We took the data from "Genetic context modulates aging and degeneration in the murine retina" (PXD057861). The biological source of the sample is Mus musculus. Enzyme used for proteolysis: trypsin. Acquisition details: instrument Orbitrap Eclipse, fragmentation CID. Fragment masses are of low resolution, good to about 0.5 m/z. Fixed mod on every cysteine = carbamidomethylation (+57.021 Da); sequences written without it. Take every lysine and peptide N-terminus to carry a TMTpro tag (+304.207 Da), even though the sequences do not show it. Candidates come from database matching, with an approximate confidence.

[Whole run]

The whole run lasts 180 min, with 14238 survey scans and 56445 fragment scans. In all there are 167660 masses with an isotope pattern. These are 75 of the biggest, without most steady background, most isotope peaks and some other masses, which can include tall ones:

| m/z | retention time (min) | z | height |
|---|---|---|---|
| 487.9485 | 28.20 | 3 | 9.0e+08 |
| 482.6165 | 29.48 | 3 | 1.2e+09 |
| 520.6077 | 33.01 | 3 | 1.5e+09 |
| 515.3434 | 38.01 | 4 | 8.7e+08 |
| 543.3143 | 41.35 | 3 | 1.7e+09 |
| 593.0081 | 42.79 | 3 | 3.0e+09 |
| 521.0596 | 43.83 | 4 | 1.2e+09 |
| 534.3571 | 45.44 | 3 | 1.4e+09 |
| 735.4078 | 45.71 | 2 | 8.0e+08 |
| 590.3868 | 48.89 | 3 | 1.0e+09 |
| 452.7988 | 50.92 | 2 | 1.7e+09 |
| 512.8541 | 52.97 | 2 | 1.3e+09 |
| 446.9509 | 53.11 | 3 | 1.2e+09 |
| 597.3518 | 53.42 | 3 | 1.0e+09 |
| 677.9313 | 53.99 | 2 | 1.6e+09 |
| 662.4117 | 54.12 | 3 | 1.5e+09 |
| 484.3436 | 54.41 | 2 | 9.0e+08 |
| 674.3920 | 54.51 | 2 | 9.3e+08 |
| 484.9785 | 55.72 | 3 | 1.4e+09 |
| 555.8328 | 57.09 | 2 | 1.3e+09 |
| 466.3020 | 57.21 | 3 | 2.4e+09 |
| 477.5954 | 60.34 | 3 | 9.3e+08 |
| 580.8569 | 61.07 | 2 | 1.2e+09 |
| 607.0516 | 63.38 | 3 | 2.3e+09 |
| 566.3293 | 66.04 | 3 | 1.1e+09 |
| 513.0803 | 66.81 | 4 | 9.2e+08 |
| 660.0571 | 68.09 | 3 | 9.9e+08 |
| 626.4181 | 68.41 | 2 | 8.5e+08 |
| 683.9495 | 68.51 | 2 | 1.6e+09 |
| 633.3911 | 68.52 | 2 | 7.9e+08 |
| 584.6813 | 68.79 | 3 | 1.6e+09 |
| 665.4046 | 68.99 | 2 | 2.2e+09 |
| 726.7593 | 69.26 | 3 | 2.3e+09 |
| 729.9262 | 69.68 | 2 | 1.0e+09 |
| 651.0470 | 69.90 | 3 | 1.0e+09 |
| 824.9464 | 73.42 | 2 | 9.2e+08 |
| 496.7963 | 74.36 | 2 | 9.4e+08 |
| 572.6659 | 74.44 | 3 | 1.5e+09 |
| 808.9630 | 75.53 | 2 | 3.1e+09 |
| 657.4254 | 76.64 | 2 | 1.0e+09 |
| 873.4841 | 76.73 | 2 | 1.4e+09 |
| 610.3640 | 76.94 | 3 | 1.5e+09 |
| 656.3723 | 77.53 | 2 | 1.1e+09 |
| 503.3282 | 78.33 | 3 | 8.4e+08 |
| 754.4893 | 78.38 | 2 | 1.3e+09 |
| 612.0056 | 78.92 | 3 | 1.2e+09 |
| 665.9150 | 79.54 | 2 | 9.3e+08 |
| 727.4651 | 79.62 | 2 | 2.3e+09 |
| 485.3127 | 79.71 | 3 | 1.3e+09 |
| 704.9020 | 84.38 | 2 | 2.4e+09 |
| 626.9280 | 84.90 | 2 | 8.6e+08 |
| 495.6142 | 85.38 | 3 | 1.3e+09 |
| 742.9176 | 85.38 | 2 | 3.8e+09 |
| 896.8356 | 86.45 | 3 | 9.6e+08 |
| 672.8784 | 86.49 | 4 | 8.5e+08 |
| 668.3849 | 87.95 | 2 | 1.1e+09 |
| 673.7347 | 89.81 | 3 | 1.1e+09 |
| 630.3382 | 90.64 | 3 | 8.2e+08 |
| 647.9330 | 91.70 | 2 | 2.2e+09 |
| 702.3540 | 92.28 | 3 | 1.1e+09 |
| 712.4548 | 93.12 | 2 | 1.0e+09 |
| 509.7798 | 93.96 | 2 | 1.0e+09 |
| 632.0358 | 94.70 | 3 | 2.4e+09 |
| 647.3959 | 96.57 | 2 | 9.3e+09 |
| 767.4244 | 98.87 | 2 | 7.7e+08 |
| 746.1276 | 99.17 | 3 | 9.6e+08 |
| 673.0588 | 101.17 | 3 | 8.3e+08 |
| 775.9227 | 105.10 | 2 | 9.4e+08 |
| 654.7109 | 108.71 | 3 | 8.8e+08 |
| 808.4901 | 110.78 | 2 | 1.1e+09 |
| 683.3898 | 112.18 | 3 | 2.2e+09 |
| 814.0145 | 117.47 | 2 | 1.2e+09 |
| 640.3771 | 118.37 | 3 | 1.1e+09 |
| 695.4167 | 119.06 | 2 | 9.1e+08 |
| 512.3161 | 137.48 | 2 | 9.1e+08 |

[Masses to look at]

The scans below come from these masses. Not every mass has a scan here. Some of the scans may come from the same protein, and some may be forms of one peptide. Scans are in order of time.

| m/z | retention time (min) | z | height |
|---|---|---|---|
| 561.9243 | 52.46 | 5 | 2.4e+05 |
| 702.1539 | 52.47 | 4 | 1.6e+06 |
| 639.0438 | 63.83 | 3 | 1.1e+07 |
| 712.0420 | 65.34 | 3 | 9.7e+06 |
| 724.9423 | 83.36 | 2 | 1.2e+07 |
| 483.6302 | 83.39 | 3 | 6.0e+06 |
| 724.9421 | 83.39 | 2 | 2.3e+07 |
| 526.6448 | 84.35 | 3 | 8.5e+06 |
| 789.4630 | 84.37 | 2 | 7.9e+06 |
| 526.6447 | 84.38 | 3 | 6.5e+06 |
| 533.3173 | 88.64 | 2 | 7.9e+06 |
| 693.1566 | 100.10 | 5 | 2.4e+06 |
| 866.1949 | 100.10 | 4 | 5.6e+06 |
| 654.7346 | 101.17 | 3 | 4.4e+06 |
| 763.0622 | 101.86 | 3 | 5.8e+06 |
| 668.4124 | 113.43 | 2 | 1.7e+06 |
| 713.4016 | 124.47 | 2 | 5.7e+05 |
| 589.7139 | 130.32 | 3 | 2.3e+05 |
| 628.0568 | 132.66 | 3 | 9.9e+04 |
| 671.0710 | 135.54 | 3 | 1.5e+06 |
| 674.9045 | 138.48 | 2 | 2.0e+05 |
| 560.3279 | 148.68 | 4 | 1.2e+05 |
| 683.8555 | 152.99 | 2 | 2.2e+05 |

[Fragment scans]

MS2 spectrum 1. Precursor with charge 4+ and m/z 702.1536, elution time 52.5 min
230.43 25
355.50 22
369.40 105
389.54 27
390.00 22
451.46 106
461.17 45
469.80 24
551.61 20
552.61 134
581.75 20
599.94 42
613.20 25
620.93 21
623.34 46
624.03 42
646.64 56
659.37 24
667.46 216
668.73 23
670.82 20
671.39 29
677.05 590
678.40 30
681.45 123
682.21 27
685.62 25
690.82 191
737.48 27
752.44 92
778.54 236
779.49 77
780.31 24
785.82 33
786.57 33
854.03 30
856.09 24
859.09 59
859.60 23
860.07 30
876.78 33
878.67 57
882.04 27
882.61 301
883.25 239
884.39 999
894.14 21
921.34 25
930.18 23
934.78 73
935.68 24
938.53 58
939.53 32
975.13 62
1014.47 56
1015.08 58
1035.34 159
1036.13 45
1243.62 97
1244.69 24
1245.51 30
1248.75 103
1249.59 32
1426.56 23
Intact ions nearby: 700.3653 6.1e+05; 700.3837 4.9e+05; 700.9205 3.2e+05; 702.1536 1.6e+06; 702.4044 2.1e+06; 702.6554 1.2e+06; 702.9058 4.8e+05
Candidate: KPLKPCCACPETK [95%]
From: Cytochrome c oxidase copper chaperone (Cox17, P56394)
Annotation: b9+++ at 677.05; y4+ at 778.54; b4++ or y12+++ at 690.82; y12++ at 1035.34; y2+ at 552.61; y3+ at 681.45; y1+ at 451.46; b1++ at 369.40; b11+++ at 752.44; y4+ iso1 at 779.49; b8++ at 934.78; y5+ at 938.53; y5+ iso1 at 939.53; b1+ at 737.48; y5++ at 469.80; y10++ at 930.18; y9+ at 1426.56

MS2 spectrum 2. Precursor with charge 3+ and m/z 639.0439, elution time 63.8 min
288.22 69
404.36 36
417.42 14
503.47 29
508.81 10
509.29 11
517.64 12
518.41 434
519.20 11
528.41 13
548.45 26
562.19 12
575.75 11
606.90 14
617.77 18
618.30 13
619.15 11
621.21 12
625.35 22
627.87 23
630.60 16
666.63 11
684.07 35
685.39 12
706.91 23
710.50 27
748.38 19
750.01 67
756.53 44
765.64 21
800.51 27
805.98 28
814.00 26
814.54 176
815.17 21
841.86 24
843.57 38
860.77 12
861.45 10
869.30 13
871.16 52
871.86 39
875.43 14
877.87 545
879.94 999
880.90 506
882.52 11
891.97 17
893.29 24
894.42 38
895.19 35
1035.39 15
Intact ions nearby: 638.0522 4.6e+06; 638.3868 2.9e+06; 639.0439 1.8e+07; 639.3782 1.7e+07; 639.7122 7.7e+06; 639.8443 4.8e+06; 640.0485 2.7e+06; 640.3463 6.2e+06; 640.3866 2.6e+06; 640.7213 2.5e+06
Candidate: VVYVDGKEEIR [99%]
From: Fas apoptotic inhibitory molecule 1 (Faim, Q9WUD8)
Annotation: y6++ at 518.41; b9++ at 814.54; y2+ at 288.22; b8++ at 750.01; b10++ at 871.16; y10++ at 756.53; b1+ at 404.36; b2+ at 503.47; y9++ at 706.91; y8++ at 625.35; b4+ at 765.64

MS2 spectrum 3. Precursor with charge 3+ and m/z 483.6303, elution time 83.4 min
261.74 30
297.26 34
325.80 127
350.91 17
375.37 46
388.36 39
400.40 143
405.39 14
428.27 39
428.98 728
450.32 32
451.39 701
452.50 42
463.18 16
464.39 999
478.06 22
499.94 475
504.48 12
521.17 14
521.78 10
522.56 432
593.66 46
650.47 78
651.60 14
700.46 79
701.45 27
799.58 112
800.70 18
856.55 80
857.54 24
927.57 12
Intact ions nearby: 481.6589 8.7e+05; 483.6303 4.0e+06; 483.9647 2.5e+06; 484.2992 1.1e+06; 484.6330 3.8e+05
Candidate: TFFVGAAK [99%]
From: Fas apoptotic inhibitory molecule 1 (Faim, Q9WUD8)
Annotation: b6++ at 464.39; b5++ at 428.98; y1+ at 451.39; b7++ at 499.94; y7++ or y2+ at 522.56; b4++ at 400.40; y4++ at 325.80; b4+ at 799.58; b5+ at 856.55; b3+ at 700.46; y4+ at 650.47; y5++ at 375.37; y1+ iso1 at 452.50; y3++ at 297.26; y2++ at 261.74; b3+ iso1 at 701.45; b5+ iso1 at 857.54; b4+ iso1 at 800.70; y4+ iso1 at 651.60; b6+ at 927.57

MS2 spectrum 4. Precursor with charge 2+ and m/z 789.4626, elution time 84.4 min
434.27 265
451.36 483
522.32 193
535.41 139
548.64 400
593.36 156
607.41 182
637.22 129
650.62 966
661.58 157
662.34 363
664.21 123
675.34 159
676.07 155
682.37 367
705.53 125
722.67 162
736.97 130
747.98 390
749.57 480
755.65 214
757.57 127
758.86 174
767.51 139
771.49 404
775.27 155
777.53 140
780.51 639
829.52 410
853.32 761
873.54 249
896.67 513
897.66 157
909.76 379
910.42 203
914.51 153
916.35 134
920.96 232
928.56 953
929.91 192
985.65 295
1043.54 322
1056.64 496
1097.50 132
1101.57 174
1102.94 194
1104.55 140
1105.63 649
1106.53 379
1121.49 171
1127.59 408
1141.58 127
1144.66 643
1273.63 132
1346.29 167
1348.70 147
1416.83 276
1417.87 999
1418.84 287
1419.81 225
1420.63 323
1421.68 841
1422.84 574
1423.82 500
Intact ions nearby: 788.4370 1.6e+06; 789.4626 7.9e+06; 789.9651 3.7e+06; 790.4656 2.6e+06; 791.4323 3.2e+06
Compared with scan 3, this peptide measures about 129.04 Da heavier. Shared peaks include scan 3's y1+ and y4+. Shifted by that mass: scan 3's b3+ to 829.52 (b4+ here), b4+ to 928.56 (b5+ here), b5+ to 985.65 (b6+ here), b6+ to 1056.64 (b7+ here).
Candidate: ETFFVGAAK [99%]
From: Fas apoptotic inhibitory molecule 1 (Faim, Q9WUD8)
Annotation: y4+ at 650.62; b5+ at 928.56; y8+ at 1144.66; p-H2O++ at 780.51; y6+ at 896.67; b7+ at 1056.64; y1+ at 451.36; y5+ at 749.57; b4+ at 829.52; b8+ at 1127.59; b3+ at 682.37; y7+ at 1043.54; b6+ at 985.65; b1+ at 434.27; y2+ or y7++ at 522.32; y6+ iso1 at 897.66; y3+ at 593.36; b2+ at 535.41

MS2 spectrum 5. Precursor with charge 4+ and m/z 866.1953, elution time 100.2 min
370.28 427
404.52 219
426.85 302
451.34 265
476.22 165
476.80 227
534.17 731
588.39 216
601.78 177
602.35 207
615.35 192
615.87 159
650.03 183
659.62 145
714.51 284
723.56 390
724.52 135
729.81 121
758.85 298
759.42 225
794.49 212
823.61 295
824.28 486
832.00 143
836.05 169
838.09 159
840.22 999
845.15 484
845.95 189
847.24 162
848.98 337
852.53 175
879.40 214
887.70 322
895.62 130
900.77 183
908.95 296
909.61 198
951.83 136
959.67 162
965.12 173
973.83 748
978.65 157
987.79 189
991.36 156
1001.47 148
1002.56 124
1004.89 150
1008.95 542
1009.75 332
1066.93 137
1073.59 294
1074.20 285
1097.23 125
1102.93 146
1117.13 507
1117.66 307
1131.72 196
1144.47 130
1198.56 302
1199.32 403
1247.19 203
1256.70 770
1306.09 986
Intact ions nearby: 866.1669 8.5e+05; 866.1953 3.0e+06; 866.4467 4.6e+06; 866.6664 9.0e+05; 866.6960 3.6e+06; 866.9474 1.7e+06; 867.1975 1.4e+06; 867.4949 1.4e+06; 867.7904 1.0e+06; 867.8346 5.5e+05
Candidate: VPTHIVDYSEAEQTEEELQEEIHK [99%]
From: Mitochondrial Rho GTPase 2 (Rhot2, Q8JZN7)
Annotation: y19++ at 1306.09; y13++ at 973.83; b7++ at 534.17; y14++ at 1008.95; y16++ at 1117.13; y11++ at 845.15; b4++ at 370.28; b10++ at 723.56; b13++ at 887.70; y17++ at 1198.56; b5++ at 426.85; b11++ at 758.85; y12++ at 908.95; b12++ at 823.61; y15++ at 1073.59; y1+ at 451.34; y2+ at 588.39; y10++ at 794.49; b3+ at 602.35; b17++ at 1131.72; b8++ at 615.35; b5+ at 852.53; b6++ at 476.22; y5+ at 959.67; b16++ at 1066.93

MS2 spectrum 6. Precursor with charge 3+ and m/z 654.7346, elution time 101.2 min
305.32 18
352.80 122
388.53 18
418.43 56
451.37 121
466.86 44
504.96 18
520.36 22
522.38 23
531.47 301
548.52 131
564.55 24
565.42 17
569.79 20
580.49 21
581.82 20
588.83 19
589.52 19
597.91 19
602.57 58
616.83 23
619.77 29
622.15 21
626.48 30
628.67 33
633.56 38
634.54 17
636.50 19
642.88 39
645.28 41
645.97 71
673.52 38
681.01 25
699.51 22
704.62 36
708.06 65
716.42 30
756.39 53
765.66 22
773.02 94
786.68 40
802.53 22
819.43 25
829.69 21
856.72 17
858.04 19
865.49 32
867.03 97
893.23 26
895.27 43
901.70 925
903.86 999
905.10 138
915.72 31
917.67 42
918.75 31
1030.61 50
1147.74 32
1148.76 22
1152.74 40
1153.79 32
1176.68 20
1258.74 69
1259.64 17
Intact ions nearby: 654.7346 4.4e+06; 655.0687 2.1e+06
Candidate: LLAAIDEIDRPK [99%]
From: Syndetin (Vps50, Q8CI71)
Annotation: b6+ at 901.70; b2+ or y6++ at 531.47; y2+ at 548.52; y3++ at 352.80; y1+ at 451.37; y11++ at 773.02; b9+ at 1258.74; b3+ at 602.57; b1+ at 418.43; b7+ at 1030.61; y5++ at 466.86; b5+ at 786.68; b4+ at 673.52; y3+ at 704.62; y5-NH3+ at 915.72; y10++ at 716.42; y9++ at 681.01; y4-NH3+ at 802.53; b9+ iso1 at 1259.64

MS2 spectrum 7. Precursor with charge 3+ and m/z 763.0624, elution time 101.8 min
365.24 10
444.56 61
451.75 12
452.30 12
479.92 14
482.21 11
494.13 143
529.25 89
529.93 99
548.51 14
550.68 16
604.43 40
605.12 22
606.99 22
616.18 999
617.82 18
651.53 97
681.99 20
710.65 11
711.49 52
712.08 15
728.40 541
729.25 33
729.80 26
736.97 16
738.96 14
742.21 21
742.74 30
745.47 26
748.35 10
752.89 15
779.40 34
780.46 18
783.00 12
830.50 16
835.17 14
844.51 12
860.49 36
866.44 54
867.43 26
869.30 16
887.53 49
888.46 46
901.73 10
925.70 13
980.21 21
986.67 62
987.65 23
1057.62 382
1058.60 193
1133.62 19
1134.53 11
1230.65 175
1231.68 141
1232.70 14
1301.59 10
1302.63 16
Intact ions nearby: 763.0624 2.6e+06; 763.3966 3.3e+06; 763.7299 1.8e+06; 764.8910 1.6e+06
Candidate: ADLPEGVAPPGLSPAEFCR [99%]
From: Mitochondrial Rho GTPase 2 (Rhot2, Q8JZN7)
Annotation: y11++ at 616.18; b8+ at 1057.62; b8+ iso1 at 1058.60; y11+ at 1230.65; b7++ at 494.13; y11+ iso1 at 1231.68; y12++ at 651.53; b8++ at 529.25; b7+ at 986.67; y7+ at 866.44; b12++ at 711.49; b6+ at 887.53; b3+ at 604.43; y6+ at 779.40; y7+ iso1 at 867.43; b7+ iso1 at 987.65; y11-H2O++ at 606.99; y10+ at 1133.62; y6+ iso1 at 780.46; y10+ iso1 at 1134.53

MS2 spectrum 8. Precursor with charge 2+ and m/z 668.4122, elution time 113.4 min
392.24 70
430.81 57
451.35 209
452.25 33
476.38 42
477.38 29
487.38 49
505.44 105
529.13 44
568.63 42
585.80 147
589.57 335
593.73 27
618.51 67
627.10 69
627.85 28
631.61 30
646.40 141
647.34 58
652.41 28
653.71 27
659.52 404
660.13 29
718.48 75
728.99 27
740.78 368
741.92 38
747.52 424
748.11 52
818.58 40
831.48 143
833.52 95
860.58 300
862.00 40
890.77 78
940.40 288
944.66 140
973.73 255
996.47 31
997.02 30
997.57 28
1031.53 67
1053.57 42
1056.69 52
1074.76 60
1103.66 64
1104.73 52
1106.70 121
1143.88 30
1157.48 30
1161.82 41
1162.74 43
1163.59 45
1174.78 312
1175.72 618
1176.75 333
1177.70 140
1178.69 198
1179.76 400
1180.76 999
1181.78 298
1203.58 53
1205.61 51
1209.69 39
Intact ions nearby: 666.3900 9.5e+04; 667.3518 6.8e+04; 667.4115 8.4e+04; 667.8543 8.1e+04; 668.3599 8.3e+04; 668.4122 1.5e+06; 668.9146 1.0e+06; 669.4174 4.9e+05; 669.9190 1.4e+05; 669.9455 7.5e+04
Candidate: SILELITSR [99%]
From: Annexin A6 (Anxa6, P14824)
Annotation: b4+ at 747.52; p-H2O++ at 659.52; y5+ at 589.57; b5+ at 860.58; b6+ at 973.73; y7+ at 831.48; y8+ at 944.66; b2+ at 505.44; y6+ at 718.48; b1+ at 392.24; b3+ at 618.51; b7+ at 1074.76; b7-H2O+ at 1056.69; b2-H2O+ at 487.38; y4+ at 476.38; b8+ at 1161.82

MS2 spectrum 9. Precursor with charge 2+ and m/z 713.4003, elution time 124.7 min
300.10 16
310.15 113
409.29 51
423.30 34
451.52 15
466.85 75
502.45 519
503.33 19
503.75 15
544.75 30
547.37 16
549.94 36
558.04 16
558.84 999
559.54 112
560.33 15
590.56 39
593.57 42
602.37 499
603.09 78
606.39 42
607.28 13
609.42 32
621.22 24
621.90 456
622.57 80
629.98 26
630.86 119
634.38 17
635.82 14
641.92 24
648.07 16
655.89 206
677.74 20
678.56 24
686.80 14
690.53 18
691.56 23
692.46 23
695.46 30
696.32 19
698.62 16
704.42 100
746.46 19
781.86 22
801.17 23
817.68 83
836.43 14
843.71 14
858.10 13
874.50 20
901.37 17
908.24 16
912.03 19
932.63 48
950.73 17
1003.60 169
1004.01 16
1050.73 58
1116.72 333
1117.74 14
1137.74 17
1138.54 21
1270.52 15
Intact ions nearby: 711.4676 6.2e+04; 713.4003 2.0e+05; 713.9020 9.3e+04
Candidate: ATINIDAISGF [99%]
From: Fas apoptotic inhibitory molecule 1 (Faim, Q9WUD8)
Annotation: b8+ at 1116.72; b7+ at 1003.60; y3+ at 310.15; b5+ at 817.68; y10+ at 1050.73; b3+ at 590.56; y4+ at 423.30; y6+ at 609.42; b8+ iso1 at 1117.74

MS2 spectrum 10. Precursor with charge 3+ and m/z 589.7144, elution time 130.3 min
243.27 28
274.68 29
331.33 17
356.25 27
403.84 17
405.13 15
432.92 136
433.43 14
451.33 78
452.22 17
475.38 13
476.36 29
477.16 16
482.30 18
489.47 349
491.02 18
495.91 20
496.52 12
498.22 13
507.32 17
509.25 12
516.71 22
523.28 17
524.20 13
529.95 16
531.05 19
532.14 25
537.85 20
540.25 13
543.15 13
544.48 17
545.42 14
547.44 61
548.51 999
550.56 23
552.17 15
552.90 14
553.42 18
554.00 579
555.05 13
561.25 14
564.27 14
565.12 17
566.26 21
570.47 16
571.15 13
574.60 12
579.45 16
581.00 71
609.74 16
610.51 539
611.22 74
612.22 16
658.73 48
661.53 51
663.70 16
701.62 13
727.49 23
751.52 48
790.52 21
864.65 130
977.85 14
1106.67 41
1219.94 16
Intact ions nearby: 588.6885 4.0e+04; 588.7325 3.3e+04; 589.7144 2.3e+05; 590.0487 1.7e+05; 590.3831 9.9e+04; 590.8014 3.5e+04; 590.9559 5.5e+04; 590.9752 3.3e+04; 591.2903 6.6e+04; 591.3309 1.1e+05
Candidate: AVLYLLEIPK [99%]
From: Tight junction protein 2 (Tjp2, Q9Z0U1)
Annotation: y2+ at 548.51; b7++ at 554.00; b8++ at 610.51; b6++ at 489.47; b5++ at 432.92; b5+ at 864.65; y1+ at 451.33; y3+ at 661.53; b4+ at 751.52; b7+ at 1106.67; y2++ at 274.68; y4+ at 790.52; y1+ iso1 at 452.22

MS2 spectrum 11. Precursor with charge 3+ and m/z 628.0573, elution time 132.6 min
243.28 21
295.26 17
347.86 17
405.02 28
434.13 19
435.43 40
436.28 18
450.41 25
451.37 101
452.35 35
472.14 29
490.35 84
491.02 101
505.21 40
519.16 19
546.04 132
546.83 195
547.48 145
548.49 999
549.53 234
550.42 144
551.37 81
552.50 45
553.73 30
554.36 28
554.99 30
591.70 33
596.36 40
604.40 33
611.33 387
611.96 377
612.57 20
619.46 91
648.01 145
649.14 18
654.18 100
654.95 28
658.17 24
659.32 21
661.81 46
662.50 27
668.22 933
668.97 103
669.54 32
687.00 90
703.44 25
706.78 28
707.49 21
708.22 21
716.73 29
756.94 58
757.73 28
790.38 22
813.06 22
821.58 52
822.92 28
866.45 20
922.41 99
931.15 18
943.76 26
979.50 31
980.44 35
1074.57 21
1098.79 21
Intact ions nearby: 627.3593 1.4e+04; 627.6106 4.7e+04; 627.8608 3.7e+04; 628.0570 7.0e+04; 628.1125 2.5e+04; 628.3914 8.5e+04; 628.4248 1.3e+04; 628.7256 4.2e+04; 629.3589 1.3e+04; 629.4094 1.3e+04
Relative to scan 10, this peptide measures about 115.03 Da heavier. Shared peaks include that scan's y1+ and y2+. Shifted by that mass, divided by the ion's charge: that scan's b4+ to 866.45 (b5+ here), b5+ to 979.50 (b6+ here), b5++ to 490.35 (b6++ here), b6++ to 546.83 (b7++ here), b7++ to 611.33 (b8++ here).
Candidate: DAVLYLLEIPK [99%]
From: Tight junction protein 2 (Tjp2, Q9Z0U1)
Annotation: y2+ at 548.49; b9++ at 668.22; b8++ at 611.33; y2+ iso1 at 549.53; b7++ at 546.83; y1+ at 451.37; b6++ at 490.35; b6+ at 979.50; b10++ at 716.73; b4+ at 703.44; b5+ at 866.45

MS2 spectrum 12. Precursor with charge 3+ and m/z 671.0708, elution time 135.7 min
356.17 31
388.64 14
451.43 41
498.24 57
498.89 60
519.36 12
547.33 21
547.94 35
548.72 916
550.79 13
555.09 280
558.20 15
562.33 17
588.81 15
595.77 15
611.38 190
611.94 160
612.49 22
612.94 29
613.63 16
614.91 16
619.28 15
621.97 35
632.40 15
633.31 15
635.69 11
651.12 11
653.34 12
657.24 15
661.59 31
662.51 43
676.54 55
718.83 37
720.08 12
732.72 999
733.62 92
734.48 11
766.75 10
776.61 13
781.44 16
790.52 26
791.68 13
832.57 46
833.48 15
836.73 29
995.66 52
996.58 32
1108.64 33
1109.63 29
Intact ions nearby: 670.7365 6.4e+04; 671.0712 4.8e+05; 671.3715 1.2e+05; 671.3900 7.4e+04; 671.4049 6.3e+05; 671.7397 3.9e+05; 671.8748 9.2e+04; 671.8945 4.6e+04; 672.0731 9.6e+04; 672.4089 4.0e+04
Against scan 11, the neutral mass is about 129.04 Da heavier. Recurring here: that scan's y1+ and y2+. Shifted by that mass, divided by the ion's charge: scan 11's b4+ to 832.57 (b5+ here), b5+ to 995.66 (b6+ here), b6+ to 1108.64 (b7+ here), b6++ to 555.09 (b7++ here), b7++ to 611.38 (b8++ here).
Candidate: EDAVLYLLEIPK [99%]
From: Tight junction protein 2 (Tjp2, Q9Z0U1)
Annotation: b10++ at 732.72; y2+ at 548.72; b7++ at 555.09; b8++ at 611.38; b6+ at 995.66; b5+ at 832.57; y1+ at 451.43; b7+ at 1108.64; b6+ iso1 at 996.58; y3+ at 661.59; y4+ at 790.52; b5+ iso1 at 833.48; y4+ iso1 at 791.68

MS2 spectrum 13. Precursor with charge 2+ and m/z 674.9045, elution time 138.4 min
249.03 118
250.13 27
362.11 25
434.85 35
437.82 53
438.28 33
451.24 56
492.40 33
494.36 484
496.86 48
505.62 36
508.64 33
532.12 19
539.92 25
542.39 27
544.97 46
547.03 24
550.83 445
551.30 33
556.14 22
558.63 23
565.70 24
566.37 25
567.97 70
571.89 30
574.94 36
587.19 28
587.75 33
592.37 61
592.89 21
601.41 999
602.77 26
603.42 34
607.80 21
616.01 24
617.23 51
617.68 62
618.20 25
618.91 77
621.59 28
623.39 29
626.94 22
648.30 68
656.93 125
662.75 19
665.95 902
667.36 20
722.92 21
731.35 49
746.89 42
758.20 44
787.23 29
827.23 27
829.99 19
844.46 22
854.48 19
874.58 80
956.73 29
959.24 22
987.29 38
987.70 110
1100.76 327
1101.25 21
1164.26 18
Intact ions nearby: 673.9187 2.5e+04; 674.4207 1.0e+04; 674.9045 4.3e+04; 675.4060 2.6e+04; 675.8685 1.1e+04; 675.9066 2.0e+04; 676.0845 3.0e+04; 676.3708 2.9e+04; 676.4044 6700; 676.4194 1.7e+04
Candidate: SLLQQLLTE [99%]
From: Nuclear receptor coactivator 1 (Ncoa1, P70365)
Annotation: p-H2O++ at 665.95; b7+ at 1100.76; y2+ at 249.03; b6+ at 987.70; b5+ at 874.58; y6+ at 731.35; y5+ at 603.42; y3+ at 362.11; y7+ at 844.46

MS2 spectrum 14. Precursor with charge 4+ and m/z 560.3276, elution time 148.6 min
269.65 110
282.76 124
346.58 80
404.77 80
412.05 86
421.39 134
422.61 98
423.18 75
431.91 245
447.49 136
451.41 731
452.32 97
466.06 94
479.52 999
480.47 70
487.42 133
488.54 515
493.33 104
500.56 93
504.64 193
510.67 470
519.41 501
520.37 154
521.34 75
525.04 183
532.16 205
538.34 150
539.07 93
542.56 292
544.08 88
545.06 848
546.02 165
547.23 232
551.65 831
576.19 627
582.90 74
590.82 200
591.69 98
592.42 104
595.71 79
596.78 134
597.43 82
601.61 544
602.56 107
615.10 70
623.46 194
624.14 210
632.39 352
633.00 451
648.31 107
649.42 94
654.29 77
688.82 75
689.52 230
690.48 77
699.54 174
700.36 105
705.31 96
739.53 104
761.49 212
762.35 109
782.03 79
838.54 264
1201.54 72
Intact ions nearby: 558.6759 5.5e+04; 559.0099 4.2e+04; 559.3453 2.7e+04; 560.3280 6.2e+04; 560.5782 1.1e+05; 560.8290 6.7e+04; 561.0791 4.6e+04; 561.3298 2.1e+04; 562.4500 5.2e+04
Candidate: EDVLTLLLPVMGDSK [99%]
From: 26S proteasome non-ATPase regulatory subunit 2 (Psmd2, Q8VDM4)
Annotation: b7++ at 545.06; y1+ at 451.41; y8++ at 576.19; b8++ at 601.61; b6++ at 488.54; y7++ at 519.41; y9++ at 632.39; b4+ at 761.49; b10++ at 699.54; y2+ at 538.34; y5++ at 421.39; y2++ at 269.65; b4+ iso1 at 762.35; b3+ at 648.31; b8-H2O++ at 592.42; y11++ at 739.53; y1+ iso1 at 452.32; y10++ at 688.82; b8+ at 1201.54

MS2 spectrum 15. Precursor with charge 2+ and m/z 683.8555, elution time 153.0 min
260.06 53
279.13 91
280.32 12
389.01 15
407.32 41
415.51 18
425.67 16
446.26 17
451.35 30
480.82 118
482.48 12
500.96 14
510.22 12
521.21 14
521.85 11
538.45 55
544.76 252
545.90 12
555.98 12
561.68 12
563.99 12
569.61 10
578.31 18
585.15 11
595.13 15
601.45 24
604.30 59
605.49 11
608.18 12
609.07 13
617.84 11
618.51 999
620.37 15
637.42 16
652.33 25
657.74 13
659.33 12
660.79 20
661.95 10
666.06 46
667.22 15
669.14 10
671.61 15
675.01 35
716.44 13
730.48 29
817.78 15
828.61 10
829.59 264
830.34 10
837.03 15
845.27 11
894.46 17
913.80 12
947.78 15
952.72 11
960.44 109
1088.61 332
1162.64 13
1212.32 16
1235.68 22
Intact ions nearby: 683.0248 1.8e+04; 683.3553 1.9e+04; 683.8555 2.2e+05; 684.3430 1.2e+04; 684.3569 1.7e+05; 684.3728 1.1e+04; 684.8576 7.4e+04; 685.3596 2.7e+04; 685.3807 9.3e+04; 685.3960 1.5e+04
Candidate: FDYVMQFL [99%]
From: Glutaminase kidney isoform, mitochondrial (Gls, D3Z7P3)
Annotation: b6+ at 1088.61; b4+ at 829.59; b5+ at 960.44; y2+ at 279.13; y4+ at 538.45; y3+ at 407.32; p-H2O++ at 675.01; b3+ at 730.48; b7+ at 1235.68

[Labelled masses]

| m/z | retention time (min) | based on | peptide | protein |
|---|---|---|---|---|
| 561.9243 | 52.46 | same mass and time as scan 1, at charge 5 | KPLKPCCACPETK | Cox17 |
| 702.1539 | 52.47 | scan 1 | KPLKPCCACPETK | Cox17 |
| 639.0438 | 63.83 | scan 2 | VVYVDGKEEIR | Faim |
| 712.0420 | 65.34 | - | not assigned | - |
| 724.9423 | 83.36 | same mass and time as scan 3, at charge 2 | TFFVGAAK | Faim |
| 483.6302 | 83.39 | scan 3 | TFFVGAAK | Faim |
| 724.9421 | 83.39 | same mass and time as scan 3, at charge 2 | TFFVGAAK | Faim |
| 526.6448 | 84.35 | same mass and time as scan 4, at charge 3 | ETFFVGAAK | Faim |
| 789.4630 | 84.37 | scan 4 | ETFFVGAAK | Faim |
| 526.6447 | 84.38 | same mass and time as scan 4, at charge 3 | ETFFVGAAK | Faim |
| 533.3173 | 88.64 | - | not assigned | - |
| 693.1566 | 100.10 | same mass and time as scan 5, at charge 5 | VPTHIVDYSEAEQTEEELQEEIHK | Rhot2 |
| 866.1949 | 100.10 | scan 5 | VPTHIVDYSEAEQTEEELQEEIHK | Rhot2 |
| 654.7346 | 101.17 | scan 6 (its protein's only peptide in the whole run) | LLAAIDEIDRPK | Vps50 (rests on one peptide) |
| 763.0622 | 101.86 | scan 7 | ADLPEGVAPPGLSPAEFCR | Rhot2 |
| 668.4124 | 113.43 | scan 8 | SILELITSR | Anxa6 |
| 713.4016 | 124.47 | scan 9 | ATINIDAISGF | Faim |
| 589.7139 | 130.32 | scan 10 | AVLYLLEIPK | Tjp2 |
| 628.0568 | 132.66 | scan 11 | DAVLYLLEIPK | Tjp2 |
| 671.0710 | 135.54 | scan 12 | EDAVLYLLEIPK | Tjp2 |
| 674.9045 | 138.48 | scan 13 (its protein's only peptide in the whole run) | SLLQQLLTE | Ncoa1 (rests on one peptide) |
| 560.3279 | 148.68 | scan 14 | EDVLTLLLPVMGDSK | Psmd2 |
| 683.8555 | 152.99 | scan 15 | FDYVMQFL | Gls |

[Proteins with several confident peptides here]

- Scans 2, 3, 4 and 9: 4 peptides of Fas apoptotic inhibitory molecule 1 (Faim, Q9WUD8). These scans cover residues 31-41, 52-60 and 63-73 of its 179 residues.
- Scans 5 and 7: 2 peptides of Mitochondrial Rho GTPase 2 (Rhot2, Q8JZN7). These scans cover residues 51-74 and 528-546 of its 620 residues.
- Scans 10, 11 and 12: 3 peptides of Tight junction protein 2 (Tjp2, Q9Z0U1). These scans cover residues 549-560 of its 1167 residues.